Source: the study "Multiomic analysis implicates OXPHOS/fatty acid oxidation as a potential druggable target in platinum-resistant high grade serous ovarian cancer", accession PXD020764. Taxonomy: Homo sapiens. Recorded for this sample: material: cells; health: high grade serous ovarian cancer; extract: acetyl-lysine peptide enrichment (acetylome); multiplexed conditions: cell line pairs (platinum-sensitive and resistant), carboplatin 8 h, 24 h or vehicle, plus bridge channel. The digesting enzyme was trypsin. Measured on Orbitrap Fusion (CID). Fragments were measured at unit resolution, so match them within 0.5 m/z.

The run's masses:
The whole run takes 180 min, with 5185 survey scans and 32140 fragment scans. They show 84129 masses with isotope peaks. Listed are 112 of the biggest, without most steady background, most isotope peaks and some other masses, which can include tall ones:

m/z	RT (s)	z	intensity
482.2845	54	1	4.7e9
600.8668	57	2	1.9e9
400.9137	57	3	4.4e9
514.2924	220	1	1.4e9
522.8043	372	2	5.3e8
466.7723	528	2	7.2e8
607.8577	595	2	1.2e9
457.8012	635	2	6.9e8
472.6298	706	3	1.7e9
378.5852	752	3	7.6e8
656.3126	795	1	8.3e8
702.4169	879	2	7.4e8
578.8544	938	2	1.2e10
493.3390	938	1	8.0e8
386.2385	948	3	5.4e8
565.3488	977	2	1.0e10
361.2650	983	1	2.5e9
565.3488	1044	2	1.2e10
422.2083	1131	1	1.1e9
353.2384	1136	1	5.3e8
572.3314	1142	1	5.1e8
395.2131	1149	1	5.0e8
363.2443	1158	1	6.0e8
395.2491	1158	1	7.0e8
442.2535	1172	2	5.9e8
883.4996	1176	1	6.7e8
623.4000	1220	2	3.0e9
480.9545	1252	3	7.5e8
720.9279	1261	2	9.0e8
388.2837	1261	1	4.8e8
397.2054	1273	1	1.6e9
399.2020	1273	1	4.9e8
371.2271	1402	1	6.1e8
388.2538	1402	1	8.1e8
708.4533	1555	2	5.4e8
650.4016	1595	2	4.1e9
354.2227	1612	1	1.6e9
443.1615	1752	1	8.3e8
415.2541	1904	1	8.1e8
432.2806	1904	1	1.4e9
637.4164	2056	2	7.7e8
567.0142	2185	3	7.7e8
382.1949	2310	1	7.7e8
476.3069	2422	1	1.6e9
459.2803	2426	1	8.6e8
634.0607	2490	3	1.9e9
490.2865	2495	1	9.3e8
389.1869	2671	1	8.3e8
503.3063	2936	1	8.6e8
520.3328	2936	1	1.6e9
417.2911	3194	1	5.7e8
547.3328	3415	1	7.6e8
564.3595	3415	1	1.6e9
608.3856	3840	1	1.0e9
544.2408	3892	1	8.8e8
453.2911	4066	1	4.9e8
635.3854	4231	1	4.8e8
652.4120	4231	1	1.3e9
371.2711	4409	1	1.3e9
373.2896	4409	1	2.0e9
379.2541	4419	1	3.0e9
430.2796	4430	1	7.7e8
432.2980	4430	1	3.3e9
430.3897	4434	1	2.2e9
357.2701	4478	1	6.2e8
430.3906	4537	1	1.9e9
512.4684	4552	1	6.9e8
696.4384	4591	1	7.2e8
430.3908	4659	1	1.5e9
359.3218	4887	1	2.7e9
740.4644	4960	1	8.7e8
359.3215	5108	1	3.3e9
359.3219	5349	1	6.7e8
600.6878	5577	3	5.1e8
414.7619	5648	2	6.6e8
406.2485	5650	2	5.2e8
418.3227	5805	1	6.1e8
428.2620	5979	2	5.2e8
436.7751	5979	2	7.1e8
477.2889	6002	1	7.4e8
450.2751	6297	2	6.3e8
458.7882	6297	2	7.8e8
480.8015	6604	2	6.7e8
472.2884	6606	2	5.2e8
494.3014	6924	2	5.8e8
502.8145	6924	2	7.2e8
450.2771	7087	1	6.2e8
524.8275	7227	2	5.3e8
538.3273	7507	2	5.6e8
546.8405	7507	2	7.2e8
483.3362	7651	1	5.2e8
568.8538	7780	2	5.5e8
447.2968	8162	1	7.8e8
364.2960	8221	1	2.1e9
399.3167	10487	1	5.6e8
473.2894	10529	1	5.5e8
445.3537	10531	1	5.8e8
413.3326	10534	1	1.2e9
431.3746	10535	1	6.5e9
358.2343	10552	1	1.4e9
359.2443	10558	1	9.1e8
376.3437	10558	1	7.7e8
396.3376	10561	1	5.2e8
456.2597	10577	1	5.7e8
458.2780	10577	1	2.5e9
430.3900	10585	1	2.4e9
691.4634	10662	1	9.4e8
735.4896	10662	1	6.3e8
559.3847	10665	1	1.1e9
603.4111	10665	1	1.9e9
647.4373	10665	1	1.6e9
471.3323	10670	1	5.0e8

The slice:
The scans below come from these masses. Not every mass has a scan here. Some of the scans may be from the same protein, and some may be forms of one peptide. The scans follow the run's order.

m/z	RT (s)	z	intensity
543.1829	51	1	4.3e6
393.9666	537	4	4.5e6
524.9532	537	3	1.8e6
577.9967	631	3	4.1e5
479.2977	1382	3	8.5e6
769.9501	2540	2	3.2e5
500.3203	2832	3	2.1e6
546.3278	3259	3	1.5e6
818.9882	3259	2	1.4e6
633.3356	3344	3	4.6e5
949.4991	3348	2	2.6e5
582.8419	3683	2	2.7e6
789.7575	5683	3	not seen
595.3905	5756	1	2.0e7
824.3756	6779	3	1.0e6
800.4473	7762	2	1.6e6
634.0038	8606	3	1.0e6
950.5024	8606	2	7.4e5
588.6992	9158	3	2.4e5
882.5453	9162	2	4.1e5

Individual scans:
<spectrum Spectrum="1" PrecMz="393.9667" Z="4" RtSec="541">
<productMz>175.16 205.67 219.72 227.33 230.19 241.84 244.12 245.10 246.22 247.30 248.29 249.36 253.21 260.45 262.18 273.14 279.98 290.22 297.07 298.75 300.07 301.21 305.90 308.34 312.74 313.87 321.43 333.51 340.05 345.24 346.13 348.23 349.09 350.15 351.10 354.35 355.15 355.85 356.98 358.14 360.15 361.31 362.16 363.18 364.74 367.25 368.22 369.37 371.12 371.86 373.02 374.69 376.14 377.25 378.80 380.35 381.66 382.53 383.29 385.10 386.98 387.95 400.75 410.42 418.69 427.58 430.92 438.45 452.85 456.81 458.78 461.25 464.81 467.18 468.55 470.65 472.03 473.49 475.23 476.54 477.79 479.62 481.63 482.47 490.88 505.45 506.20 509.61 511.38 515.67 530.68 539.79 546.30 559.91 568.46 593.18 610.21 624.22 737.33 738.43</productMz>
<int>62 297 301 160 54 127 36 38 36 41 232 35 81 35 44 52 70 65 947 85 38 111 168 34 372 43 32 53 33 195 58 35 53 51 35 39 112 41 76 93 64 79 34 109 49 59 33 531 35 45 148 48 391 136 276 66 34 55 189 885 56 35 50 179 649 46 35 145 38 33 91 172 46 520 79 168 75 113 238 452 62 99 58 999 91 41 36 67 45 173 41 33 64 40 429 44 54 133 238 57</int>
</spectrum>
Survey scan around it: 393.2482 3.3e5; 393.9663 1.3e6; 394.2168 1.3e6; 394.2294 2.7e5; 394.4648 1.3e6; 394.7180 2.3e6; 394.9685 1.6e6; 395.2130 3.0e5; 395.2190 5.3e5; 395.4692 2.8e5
Peak assignments: 175.16 is y1 +R; 345.24 is y2 +K[Acetyl]; 305.90 is y4++ +QH; 418.69 is y6++ +PE; 475.23 is y7++ +L; 568.46 is y9++ +GE; 301.21 is b1 +[TMT6plex]-A; 438.45 is b2 +H; 219.72 is b2++; 248.29 is b3++ +G; 624.22 is b4 +E; 312.74 is b4++; 737.33 is b5 +L; 369.37 is b5++; 473.49 is b7-H2O++; 467.18 is a3 or b10+++; 482.47 is b7++ or y3; 738.43 is b5 isotope
Peptide: [TMT6plex]-AHGELPEQHK[Acetyl]R (99%)
From: Dedicator of cytokinesis protein 6 (DOCK6, Q96HP0)

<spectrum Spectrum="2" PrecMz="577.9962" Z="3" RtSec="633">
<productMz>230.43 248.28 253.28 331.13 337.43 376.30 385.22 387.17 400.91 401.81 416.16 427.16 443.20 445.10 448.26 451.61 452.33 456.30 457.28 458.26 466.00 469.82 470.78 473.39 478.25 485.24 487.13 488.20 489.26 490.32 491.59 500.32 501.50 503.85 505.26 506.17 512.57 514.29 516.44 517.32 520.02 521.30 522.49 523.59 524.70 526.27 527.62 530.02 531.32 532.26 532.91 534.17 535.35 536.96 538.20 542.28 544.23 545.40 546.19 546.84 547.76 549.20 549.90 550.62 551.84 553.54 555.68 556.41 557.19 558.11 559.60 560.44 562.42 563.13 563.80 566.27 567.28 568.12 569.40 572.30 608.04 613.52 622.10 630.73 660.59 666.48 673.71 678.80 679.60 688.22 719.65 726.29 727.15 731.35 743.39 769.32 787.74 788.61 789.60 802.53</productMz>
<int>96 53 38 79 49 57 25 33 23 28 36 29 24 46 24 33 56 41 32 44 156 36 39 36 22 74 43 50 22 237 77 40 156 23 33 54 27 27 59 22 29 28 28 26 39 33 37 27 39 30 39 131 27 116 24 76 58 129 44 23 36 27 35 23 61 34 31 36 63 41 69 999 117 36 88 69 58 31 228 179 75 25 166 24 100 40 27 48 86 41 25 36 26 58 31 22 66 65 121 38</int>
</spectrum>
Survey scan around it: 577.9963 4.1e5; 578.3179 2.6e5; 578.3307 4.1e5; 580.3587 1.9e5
Peak assignments: 376.30 is y1 +K[TMT6plex]; 490.32 is y2 +N; 660.59 is y3 +K[Acetyl]; 802.53 is y5 +AA; 466.00 is b6++; 501.50 is b7++ +A; 536.96 is b8++ +A; 622.10 is b9++ +K[Acetyl]; 572.30 is p-H2O+++
Peptide: [TMT6plex]-RGTEQEAAK[Acetyl]NK[TMT6plex] (99%)
From: Thyroid hormone receptor-associated protein 3 (THRAP3, Q9Y2W1)

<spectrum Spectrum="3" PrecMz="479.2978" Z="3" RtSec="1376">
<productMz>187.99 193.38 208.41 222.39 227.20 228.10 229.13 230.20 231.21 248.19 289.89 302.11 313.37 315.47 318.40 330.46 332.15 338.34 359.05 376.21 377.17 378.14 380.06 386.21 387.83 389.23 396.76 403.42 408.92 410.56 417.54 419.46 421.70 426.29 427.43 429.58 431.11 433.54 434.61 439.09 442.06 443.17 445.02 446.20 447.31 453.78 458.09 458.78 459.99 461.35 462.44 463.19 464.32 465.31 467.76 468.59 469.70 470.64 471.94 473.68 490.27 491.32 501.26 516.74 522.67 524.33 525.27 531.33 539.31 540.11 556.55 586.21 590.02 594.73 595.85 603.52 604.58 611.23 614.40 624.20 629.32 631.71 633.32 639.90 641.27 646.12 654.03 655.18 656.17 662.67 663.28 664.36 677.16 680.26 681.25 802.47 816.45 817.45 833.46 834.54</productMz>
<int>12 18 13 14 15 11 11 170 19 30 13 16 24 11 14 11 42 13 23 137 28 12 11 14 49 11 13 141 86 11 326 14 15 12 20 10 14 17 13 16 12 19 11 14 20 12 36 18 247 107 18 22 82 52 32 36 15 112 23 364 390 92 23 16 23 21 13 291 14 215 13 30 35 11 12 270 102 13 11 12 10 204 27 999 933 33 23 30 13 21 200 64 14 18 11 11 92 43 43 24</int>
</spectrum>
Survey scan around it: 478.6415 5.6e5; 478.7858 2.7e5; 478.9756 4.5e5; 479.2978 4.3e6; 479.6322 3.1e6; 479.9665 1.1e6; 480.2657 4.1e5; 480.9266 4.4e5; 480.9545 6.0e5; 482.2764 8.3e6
Peak assignments: 376.21 is y1 +K[TMT6plex]; 490.27 is y2 +N; 603.52 is y3 +I; 663.28 is b4; 833.46 is b5 +K[Acetyl]; 417.54 is b5++; 816.45 is b5-NH3; 377.17 is y1 isotope; 491.32 is y2 isotope; 604.58 is y3 isotope; 664.36 is b4 isotope; 817.45 is b5-NH3 isotope; 834.54 is b5 isotope
Peptide: [TMT6plex]-RGYGK[Acetyl]INK[TMT6plex] (99%)
From: Large ribosomal subunit protein uL30 (RPL7, P18124)

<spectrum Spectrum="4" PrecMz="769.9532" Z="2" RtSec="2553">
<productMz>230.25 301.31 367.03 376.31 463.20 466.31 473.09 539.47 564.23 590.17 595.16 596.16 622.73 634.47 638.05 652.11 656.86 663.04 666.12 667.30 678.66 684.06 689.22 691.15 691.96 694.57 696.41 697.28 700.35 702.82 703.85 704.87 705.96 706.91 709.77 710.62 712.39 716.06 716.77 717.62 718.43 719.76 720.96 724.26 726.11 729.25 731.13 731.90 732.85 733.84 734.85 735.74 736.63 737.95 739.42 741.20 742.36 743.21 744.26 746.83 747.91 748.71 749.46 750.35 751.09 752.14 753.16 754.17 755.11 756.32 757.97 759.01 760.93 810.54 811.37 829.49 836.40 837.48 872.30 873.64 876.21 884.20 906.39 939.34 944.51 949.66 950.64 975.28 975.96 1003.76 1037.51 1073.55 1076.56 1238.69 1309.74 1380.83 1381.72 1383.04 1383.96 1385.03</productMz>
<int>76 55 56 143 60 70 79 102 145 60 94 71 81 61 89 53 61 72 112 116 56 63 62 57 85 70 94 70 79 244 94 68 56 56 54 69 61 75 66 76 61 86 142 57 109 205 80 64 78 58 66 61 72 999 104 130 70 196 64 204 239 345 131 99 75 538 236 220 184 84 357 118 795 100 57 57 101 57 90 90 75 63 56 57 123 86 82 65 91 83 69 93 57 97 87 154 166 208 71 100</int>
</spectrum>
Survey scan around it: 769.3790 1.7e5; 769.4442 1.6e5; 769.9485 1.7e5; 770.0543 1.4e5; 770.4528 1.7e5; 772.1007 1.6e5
Peak assignments: 376.31 is y1 +K[TMT6plex]; 463.20 is y2 +S; 564.23 is y3 +T; 810.54 is y5 +FV; 1037.51 is y7 +GK[Acetyl]; 1238.69 is y9 +SN; 729.25 is b5; 1076.56 is b8 +FVT; 712.39 is b5-NH3; 760.93 is p-H2O++; 811.37 is y5 isotope
Peptide: [TMT6plex]-ASNGK[Acetyl]FVTSK[TMT6plex] (90%)
From: Fascin (FSCN1, Q16658)

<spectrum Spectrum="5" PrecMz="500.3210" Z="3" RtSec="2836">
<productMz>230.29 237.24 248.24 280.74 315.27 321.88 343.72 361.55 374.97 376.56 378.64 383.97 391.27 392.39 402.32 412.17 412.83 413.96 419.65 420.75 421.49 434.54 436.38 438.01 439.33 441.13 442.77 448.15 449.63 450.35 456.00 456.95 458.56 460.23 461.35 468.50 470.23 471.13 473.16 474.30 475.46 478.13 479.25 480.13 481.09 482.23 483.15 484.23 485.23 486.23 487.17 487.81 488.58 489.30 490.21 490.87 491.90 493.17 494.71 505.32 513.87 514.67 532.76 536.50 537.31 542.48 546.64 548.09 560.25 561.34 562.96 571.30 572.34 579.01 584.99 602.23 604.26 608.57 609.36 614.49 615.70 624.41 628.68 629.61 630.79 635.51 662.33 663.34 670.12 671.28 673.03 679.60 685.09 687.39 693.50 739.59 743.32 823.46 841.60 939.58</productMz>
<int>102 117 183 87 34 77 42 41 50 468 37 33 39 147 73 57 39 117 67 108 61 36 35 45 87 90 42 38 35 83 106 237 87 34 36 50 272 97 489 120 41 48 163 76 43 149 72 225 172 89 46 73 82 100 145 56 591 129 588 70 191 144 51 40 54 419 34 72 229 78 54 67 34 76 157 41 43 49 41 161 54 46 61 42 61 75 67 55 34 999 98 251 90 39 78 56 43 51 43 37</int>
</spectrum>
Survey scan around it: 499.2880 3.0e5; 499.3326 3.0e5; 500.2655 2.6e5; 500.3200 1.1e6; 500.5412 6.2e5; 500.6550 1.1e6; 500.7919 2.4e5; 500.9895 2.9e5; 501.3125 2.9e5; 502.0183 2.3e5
Peak assignments: 473.16 is y2 +PK[TMT6plex]; 237.24 is y2++; 560.25 is y3 +S; 280.74 is y3++; 392.39 is b5++; 420.75 is b6++ +G; 939.58 is b7 +V; 470.23 is b7++; 513.87 is b8++ +S; 491.90 is y8-H2O++; 482.23 is b2-NH3; 474.30 is y2 isotope; 561.34 is y3 isotope
Peptide: [TMT6plex]-IRGINGVSPK[TMT6plex] (90%)
From: Large ribosomal subunit protein uL30 (RPL7, P18124)

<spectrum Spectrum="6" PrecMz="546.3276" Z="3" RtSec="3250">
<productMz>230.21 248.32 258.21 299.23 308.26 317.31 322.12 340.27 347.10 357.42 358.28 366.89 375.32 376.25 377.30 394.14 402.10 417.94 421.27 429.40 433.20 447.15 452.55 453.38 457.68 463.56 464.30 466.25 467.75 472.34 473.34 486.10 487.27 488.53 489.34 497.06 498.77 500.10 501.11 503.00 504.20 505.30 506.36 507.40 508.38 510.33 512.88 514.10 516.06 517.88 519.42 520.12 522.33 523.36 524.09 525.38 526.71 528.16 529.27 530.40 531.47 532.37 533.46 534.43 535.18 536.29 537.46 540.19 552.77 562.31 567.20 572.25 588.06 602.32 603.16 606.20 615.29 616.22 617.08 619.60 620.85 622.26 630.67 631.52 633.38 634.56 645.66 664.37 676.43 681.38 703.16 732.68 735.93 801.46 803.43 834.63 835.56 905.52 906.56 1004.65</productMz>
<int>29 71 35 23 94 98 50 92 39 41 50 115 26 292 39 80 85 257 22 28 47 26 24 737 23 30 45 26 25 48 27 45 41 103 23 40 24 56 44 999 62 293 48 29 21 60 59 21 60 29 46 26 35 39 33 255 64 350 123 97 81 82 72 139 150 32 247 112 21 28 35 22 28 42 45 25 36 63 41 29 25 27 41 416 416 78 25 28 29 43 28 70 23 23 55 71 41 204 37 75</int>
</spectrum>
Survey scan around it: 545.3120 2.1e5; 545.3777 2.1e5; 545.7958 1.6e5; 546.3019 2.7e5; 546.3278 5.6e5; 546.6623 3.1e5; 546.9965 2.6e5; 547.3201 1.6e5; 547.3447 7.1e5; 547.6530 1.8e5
Peak assignments: 376.25 is y1 +K[TMT6plex]; 505.30 is y2 +E; 633.38 is y3 +Q; 317.31 is y3++; 366.89 is y4++ +V; 803.43 is y5 +A; 664.37 is b4; 417.94 is b5++ +K[Acetyl]; 905.52 is b6 +A; 453.38 is b6++; 1004.65 is b7 +V; 503.00 is b7++; 631.52 is b9++ +QE; 402.10 is y5++ or a2; 377.30 is y1 isotope; 506.36 is y2 isotope; 634.56 is y3 isotope; 906.56 is b6 isotope
Peptide: [TMT6plex]-VTAYK[Acetyl]AVQEK[TMT6plex] (99%)
From: Thyroid hormone receptor-associated protein 3 (THRAP3, Q9Y2W1)

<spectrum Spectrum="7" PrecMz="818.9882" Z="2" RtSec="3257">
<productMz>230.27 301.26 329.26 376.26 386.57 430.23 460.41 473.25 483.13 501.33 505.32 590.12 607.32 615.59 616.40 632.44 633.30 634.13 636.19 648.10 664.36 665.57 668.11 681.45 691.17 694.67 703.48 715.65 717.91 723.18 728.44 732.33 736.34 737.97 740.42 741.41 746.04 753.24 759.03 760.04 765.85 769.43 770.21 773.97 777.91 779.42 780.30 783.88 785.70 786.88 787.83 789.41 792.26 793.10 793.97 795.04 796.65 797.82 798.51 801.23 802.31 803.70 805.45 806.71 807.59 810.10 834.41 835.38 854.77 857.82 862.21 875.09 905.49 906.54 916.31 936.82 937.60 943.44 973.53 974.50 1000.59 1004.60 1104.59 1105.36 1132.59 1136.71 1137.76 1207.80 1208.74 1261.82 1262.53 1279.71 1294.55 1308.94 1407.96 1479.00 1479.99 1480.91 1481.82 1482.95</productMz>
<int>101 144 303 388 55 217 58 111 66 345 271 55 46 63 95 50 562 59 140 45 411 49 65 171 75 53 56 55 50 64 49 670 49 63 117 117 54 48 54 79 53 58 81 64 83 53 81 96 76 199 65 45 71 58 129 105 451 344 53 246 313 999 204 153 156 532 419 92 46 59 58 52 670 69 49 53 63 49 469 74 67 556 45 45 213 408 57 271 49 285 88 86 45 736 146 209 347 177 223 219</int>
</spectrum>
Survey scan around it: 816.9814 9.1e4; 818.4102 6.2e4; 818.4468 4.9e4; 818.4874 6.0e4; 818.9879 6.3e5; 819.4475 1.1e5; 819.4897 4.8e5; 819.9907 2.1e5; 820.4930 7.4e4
The same neutral mass as scan 6, at another charge and at about the same time. Shared peaks include scan 6's b4, b6, b7, y1, y2, y3 and y5.
Peak assignments: 376.26 is y1 +K[TMT6plex]; 505.32 is y2 +E; 633.30 is y3 +Q; 732.33 is y4 +V; 803.70 is y5 +A; 973.53 is y6 +K[Acetyl]; 1136.71 is y7 +Y; 1207.80 is y8 +A; 1308.94 is y9 +T; 329.26 is b1 +[TMT6plex]-V; 430.23 is b2 +T; 501.33 is b3 +A; 664.36 is b4 +Y; 834.41 is b5 +K[Acetyl]; 905.49 is b6 +A; 1004.60 is b7 +V; 1132.59 is b8 +Q; 1261.82 is b9 +E; 616.40 is y3-NH3; 301.26 is a1; 473.25 is a3; 810.10 is p-H2O++; 634.13 is y3 isotope; 835.38 is b5 isotope; 906.54 is b6 isotope; 974.50 is y6 isotope; 1137.76 is y7 isotope; 1208.74 is y8 isotope
Peptide: [TMT6plex]-VTAYK[Acetyl]AVQEK[TMT6plex] (99%)
From: Thyroid hormone receptor-associated protein 3 (THRAP3, Q9Y2W1)

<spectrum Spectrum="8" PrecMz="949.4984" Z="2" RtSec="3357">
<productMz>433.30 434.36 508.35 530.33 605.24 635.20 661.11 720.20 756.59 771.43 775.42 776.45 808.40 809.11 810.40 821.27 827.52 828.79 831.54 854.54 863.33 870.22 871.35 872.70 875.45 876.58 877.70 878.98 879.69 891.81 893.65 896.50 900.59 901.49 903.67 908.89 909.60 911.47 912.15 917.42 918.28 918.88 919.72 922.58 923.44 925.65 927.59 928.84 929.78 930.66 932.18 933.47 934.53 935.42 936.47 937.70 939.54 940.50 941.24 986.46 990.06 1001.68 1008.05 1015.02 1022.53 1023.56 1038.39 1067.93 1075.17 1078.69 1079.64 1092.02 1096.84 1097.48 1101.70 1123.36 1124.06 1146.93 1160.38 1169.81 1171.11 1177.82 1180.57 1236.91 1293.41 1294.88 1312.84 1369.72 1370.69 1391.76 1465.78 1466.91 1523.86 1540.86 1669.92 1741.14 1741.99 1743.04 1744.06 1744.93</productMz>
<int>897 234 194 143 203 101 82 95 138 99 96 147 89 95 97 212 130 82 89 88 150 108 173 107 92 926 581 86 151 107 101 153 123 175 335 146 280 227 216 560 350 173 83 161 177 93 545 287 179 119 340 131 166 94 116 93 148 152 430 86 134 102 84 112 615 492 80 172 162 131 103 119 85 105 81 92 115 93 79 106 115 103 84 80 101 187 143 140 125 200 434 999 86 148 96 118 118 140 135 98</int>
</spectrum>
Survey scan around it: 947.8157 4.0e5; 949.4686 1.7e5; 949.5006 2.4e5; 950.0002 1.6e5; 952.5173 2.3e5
Peak assignments: 433.30 is y2 +GK[TMT6plex]; 605.24 is y4 +GD; 775.42 is y6 +GL; 876.58 is y7 +T; 1078.69 is y9 +SD; 1312.84 is y11 +SF; 1369.72 is y12 +G; 1022.53 is b7; 1180.57 is b9 +TG; 1465.78 is b12 +LGD; 530.33 is y3-H2O; 940.50 is p-H2O++; 434.36 is y2 isotope; 877.70 is y7 isotope; 1023.56 is b7 isotope; 1079.64 is y9 isotope; 1370.69 is y12 isotope
Peptide: [TMT6plex]-EK[Acetyl]GSFSDTGLGDGK[TMT6plex] (99%)
From: Thyroid hormone receptor-associated protein 3 (THRAP3, Q9Y2W1)

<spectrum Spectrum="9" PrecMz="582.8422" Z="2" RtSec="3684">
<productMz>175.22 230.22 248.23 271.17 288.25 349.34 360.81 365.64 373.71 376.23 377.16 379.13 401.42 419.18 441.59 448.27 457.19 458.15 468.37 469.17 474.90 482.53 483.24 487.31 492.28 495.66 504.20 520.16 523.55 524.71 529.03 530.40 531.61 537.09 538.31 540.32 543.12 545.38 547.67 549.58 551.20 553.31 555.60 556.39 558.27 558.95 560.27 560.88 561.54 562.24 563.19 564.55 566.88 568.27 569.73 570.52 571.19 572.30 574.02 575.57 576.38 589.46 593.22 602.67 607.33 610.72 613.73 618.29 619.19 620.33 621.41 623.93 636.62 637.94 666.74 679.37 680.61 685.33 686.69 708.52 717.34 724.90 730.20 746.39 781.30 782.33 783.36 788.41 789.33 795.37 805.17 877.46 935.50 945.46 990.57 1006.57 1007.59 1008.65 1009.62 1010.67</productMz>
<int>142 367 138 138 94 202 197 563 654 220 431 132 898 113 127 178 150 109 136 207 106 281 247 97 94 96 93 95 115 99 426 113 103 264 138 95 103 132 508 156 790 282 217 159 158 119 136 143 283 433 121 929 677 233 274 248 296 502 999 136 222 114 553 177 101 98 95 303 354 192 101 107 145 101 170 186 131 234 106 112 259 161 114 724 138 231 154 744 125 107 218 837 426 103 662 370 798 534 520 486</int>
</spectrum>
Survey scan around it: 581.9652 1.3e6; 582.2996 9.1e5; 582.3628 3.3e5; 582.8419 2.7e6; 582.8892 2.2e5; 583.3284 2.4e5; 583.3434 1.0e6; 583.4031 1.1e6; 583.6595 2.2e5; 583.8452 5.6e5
Peak assignments: 175.22 is y1 +R; 288.25 is y2 +L; 419.18 is y3 +M; 589.46 is y4 +K[Acetyl]; 717.34 is y5 +Q; 788.41 is y6 +A; 377.16 is b1 +[TMT6plex]-F; 448.27 is b2 +A; 576.38 is b3 +Q; 746.39 is b4 +K[Acetyl]; 373.71 is b4++; 877.46 is b5 +M; 990.57 is b6 +L; 271.17 is y2-NH3; 558.27 is b3-H2O; 574.02 is p-H2O++; 789.33 is y6 isotope
Peptide: [TMT6plex]-FAQK[Acetyl]MLR (98%)
From: Large ribosomal subunit protein uL30 (RPL7, P18124)

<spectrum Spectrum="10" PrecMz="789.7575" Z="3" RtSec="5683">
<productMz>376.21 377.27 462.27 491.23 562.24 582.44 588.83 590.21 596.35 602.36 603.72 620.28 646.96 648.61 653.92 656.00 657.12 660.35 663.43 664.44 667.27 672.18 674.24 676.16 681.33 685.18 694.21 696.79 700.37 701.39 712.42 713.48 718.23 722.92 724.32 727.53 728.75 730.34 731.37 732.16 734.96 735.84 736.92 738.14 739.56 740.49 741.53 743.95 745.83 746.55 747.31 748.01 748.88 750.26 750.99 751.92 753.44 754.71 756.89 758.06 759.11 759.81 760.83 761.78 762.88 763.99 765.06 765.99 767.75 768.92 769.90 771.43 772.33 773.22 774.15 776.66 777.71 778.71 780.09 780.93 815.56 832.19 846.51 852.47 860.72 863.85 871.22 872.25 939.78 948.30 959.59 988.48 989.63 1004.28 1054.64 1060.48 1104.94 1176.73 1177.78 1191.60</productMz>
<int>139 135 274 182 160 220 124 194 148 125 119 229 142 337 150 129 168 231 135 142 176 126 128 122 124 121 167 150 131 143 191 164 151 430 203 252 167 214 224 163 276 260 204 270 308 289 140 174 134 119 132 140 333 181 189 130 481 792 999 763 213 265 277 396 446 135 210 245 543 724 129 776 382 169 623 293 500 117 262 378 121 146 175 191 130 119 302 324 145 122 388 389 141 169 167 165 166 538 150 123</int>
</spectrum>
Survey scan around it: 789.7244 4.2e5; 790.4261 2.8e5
Peak assignments: 462.27 is y4; 1176.73 is y10; 588.83 is y10++; 722.92 is y12++ +MH; 602.36 is b3 +[TMT6plex]-WSV; 739.56 is b4 +H; 1054.64 is b7 +IAM; 1191.60 is b8 +H; 872.25 is b13++; 852.47 is y7 or b5; 1177.78 is y10 isotope
Peptide: [TMT6plex]-WSVHIAMHPQVNIYSVTR (98%)
From: Fascin (FSCN1, Q16658)

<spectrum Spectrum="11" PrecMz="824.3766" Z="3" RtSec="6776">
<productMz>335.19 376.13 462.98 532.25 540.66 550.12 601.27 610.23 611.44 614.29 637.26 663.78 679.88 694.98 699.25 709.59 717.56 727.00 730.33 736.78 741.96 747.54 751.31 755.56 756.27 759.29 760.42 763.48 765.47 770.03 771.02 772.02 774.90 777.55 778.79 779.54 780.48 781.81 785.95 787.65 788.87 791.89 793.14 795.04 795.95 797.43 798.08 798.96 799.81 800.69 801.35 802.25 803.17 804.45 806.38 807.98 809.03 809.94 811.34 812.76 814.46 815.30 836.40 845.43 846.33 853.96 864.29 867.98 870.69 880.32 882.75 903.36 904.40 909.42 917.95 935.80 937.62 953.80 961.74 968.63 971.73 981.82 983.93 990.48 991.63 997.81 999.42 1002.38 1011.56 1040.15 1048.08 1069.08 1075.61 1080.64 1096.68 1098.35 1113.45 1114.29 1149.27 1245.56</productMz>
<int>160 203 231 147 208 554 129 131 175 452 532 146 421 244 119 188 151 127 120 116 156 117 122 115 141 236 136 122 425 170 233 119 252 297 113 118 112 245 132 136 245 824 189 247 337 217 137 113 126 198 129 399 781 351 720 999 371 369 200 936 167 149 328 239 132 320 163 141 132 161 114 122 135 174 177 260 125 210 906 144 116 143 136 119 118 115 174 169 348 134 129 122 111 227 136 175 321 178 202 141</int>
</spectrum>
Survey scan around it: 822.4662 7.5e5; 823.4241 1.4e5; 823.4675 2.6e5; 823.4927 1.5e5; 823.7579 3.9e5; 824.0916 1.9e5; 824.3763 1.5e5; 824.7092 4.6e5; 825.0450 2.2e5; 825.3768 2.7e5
Peak assignments: 335.19 is y2 +C[Carbamidomethyl]R; 550.12 is y4 +SQ; 637.26 is y5 +S; 765.47 is y6 +Q; 836.40 is y7 +A; 999.42 is y8 +Y; 1113.45 is y9 +N; 804.45 is y13++; 864.29 is b6; 1011.56 is b7 +F; 1245.56 is b9 +SF; 679.88 is b10++ +L; 853.96 is b13++ +NYA; 917.95 is b14++ +Q; 961.74 is b15++ +S; 1069.08 is b17++ +SQ; 1149.27 is b18++ +C[Carbamidomethyl]; 532.25 is b3 or y4-H2O; 1114.29 is y9 isotope
Peptide: [TMT6plex]-NGMNMSFSFLNYAQSSQC[Carbamidomethyl]R (99%)
From: Protein MEMO1 (MEMO1, Q9Y316)

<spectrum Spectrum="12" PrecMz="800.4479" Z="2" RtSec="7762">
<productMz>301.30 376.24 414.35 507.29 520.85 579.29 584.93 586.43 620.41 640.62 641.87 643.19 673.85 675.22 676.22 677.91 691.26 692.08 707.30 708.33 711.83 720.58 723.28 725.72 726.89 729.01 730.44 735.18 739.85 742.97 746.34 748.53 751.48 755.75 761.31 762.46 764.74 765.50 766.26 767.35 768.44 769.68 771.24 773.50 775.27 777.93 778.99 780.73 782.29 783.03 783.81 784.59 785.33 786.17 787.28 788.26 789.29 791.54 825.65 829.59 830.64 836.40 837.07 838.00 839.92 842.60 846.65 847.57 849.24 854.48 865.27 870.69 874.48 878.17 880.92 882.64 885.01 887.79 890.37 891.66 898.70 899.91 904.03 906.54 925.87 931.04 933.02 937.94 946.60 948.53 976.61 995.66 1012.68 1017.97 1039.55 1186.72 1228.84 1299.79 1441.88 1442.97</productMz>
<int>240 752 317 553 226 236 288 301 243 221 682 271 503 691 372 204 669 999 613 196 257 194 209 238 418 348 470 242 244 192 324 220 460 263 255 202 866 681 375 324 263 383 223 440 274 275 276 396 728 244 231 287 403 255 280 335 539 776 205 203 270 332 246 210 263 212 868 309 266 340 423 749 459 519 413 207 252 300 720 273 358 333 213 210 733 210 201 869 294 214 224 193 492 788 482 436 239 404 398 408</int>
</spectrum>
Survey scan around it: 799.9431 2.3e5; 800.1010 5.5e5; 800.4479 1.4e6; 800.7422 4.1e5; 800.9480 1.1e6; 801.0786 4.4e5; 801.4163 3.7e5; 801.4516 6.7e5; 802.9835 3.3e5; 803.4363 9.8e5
Peak assignments: 579.29 is y5; 854.48 is y7 +QF; 1039.55 is y9 +NA; 1186.72 is y10 +F; 1299.79 is y11 +L; 301.30 is b1 +[TMT6plex]-A; 414.35 is b2 +L; 675.22 is b4 +FN; 746.34 is b5 +A; 874.48 is b6 +Q; 791.54 is p-H2O++; 676.22 is b4 isotope
Peptide: [TMT6plex]-ALFNAQFGSIFR (99%)
From: 5'-nucleotidase domain-containing protein 2 (NT5DC2, Q9H857)

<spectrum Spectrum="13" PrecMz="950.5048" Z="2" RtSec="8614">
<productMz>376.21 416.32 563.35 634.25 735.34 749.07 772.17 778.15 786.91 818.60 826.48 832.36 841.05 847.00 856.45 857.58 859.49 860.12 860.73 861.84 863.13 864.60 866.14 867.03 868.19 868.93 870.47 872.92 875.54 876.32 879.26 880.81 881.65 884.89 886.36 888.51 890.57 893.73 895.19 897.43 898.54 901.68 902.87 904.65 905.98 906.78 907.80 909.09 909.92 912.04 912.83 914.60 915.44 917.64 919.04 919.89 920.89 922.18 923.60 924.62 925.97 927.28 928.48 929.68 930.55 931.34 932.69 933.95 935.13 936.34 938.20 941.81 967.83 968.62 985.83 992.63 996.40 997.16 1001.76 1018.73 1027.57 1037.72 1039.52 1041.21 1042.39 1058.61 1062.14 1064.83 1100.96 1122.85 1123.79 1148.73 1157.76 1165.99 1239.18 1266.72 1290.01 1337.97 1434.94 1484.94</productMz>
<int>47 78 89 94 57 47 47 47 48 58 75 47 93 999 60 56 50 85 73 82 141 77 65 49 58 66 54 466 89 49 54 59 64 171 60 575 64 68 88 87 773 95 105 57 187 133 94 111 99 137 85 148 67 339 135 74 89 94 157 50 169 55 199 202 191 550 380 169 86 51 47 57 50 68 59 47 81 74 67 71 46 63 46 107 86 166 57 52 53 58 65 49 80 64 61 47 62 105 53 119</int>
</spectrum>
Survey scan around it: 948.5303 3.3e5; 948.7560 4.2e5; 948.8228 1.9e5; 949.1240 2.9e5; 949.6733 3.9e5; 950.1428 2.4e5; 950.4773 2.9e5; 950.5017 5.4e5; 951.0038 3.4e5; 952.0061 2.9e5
Peak assignments: 1266.72 is y10; 1484.94 is y12 +FA; 416.32 is b1 +[TMT6plex]-W; 563.35 is b2 +F; 634.25 is b3 +A; 735.34 is b4 +T; 1434.94 is b10
Peptide: [TMT6plex]-WFATTDWIAIYQR (90%)
From: cAMP-dependent protein kinase catalytic subunit alpha (PRKACA, P17612) (or a close relative)

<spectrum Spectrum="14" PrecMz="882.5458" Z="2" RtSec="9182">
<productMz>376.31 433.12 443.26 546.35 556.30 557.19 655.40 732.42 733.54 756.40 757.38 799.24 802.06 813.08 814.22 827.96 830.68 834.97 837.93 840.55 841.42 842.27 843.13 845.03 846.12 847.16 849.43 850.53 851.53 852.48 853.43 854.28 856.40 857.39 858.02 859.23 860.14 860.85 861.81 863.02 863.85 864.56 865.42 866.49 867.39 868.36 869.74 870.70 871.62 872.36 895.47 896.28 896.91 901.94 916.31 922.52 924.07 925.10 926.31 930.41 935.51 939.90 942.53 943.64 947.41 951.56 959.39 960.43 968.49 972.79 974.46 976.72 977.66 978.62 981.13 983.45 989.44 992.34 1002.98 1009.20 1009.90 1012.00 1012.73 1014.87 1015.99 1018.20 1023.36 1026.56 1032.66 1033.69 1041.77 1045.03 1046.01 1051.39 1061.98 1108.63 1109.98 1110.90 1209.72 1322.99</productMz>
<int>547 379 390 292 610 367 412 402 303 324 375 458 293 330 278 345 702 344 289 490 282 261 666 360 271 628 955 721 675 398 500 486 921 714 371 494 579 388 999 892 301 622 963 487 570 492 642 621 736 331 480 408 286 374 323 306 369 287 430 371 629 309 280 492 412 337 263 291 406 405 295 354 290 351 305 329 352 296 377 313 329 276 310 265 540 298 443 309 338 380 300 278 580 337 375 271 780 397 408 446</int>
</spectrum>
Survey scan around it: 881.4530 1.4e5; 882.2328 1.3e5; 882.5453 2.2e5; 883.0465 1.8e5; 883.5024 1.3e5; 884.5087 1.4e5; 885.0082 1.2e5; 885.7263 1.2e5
Peak assignments: 376.31 is y1 +K[TMT6plex]; 546.35 is y3 +LG; 732.42 is y4 +W; 895.47 is y5 +Y; 1109.98 is y7 +TI; 443.26 is b2 +[TMT6plex]-NV; 556.30 is b3 +L; 655.40 is b4 +V; 869.74 is b6 +TI; 1032.66 is b7 +Y; 1014.87 is b7-H2O; 1110.90 is y7 isotope
Peptide: [TMT6plex]-NVLVTIYWLGK[TMT6plex] (90%)
From: LIM and calponin homology domains-containing protein 1 (LIMCH1, Q9UPQ0)

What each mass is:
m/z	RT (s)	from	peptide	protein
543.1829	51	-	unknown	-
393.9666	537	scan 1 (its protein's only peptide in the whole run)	[TMT6plex]-AHGELPEQHK[Acetyl]R	DOCK6 (rests on one peptide)
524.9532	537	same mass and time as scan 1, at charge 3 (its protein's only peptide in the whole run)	[TMT6plex]-AHGELPEQHK[Acetyl]R	DOCK6 (rests on one peptide)
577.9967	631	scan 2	[TMT6plex]-RGTEQEAAK[Acetyl]NK[TMT6plex]	THRAP3
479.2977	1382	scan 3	[TMT6plex]-RGYGK[Acetyl]INK[TMT6plex]	RPL7
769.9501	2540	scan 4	[TMT6plex]-ASNGK[Acetyl]FVTSK[TMT6plex]	FSCN1
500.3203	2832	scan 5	[TMT6plex]-IRGINGVSPK[TMT6plex]	RPL7
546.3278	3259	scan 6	[TMT6plex]-VTAYK[Acetyl]AVQEK[TMT6plex]	THRAP3
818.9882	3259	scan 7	[TMT6plex]-VTAYK[Acetyl]AVQEK[TMT6plex]	THRAP3
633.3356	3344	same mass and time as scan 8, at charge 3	[TMT6plex]-EK[Acetyl]GSFSDTGLGDGK[TMT6plex]	THRAP3
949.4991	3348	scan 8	[TMT6plex]-EK[Acetyl]GSFSDTGLGDGK[TMT6plex]	THRAP3
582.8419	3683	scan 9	[TMT6plex]-FAQK[Acetyl]MLR	RPL7
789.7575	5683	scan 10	[TMT6plex]-WSVHIAMHPQVNIYSVTR	FSCN1
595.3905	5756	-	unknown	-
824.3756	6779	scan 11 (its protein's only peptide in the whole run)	[TMT6plex]-NGMNMSFSFLNYAQSSQC[Carbamidomethyl]R	MEMO1 (rests on one peptide)
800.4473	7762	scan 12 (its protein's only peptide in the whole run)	[TMT6plex]-ALFNAQFGSIFR	NT5DC2 (rests on one peptide)
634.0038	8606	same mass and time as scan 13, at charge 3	[TMT6plex]-WFATTDWIAIYQR	PRKACA (or a close relative)
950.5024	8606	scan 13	[TMT6plex]-WFATTDWIAIYQR	PRKACA (or a close relative)
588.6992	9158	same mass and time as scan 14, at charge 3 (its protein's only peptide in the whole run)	[TMT6plex]-NVLVTIYWLGK[TMT6plex]	LIMCH1 (rests on one peptide)
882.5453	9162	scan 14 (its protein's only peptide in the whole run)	[TMT6plex]-NVLVTIYWLGK[TMT6plex]	LIMCH1 (rests on one peptide)

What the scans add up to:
- Scans 2, 6, 7 and 8: 3 peptides of Thyroid hormone receptor-associated protein 3 (THRAP3, Q9Y2W1). These scans cover residues 374-387, 523-532 and 660-670 of its 955 residues.
- Scans 3, 5 and 9: 3 peptides of Large ribosomal subunit protein uL30 (RPL7, P18124). These scans cover residues 37-43, 95-104 and 157-164 of its 248 residues.
- Scans 4 and 10: 2 peptides of Fascin (FSCN1, Q16658). These scans cover residues 132-149 and 349-358 of its 493 residues.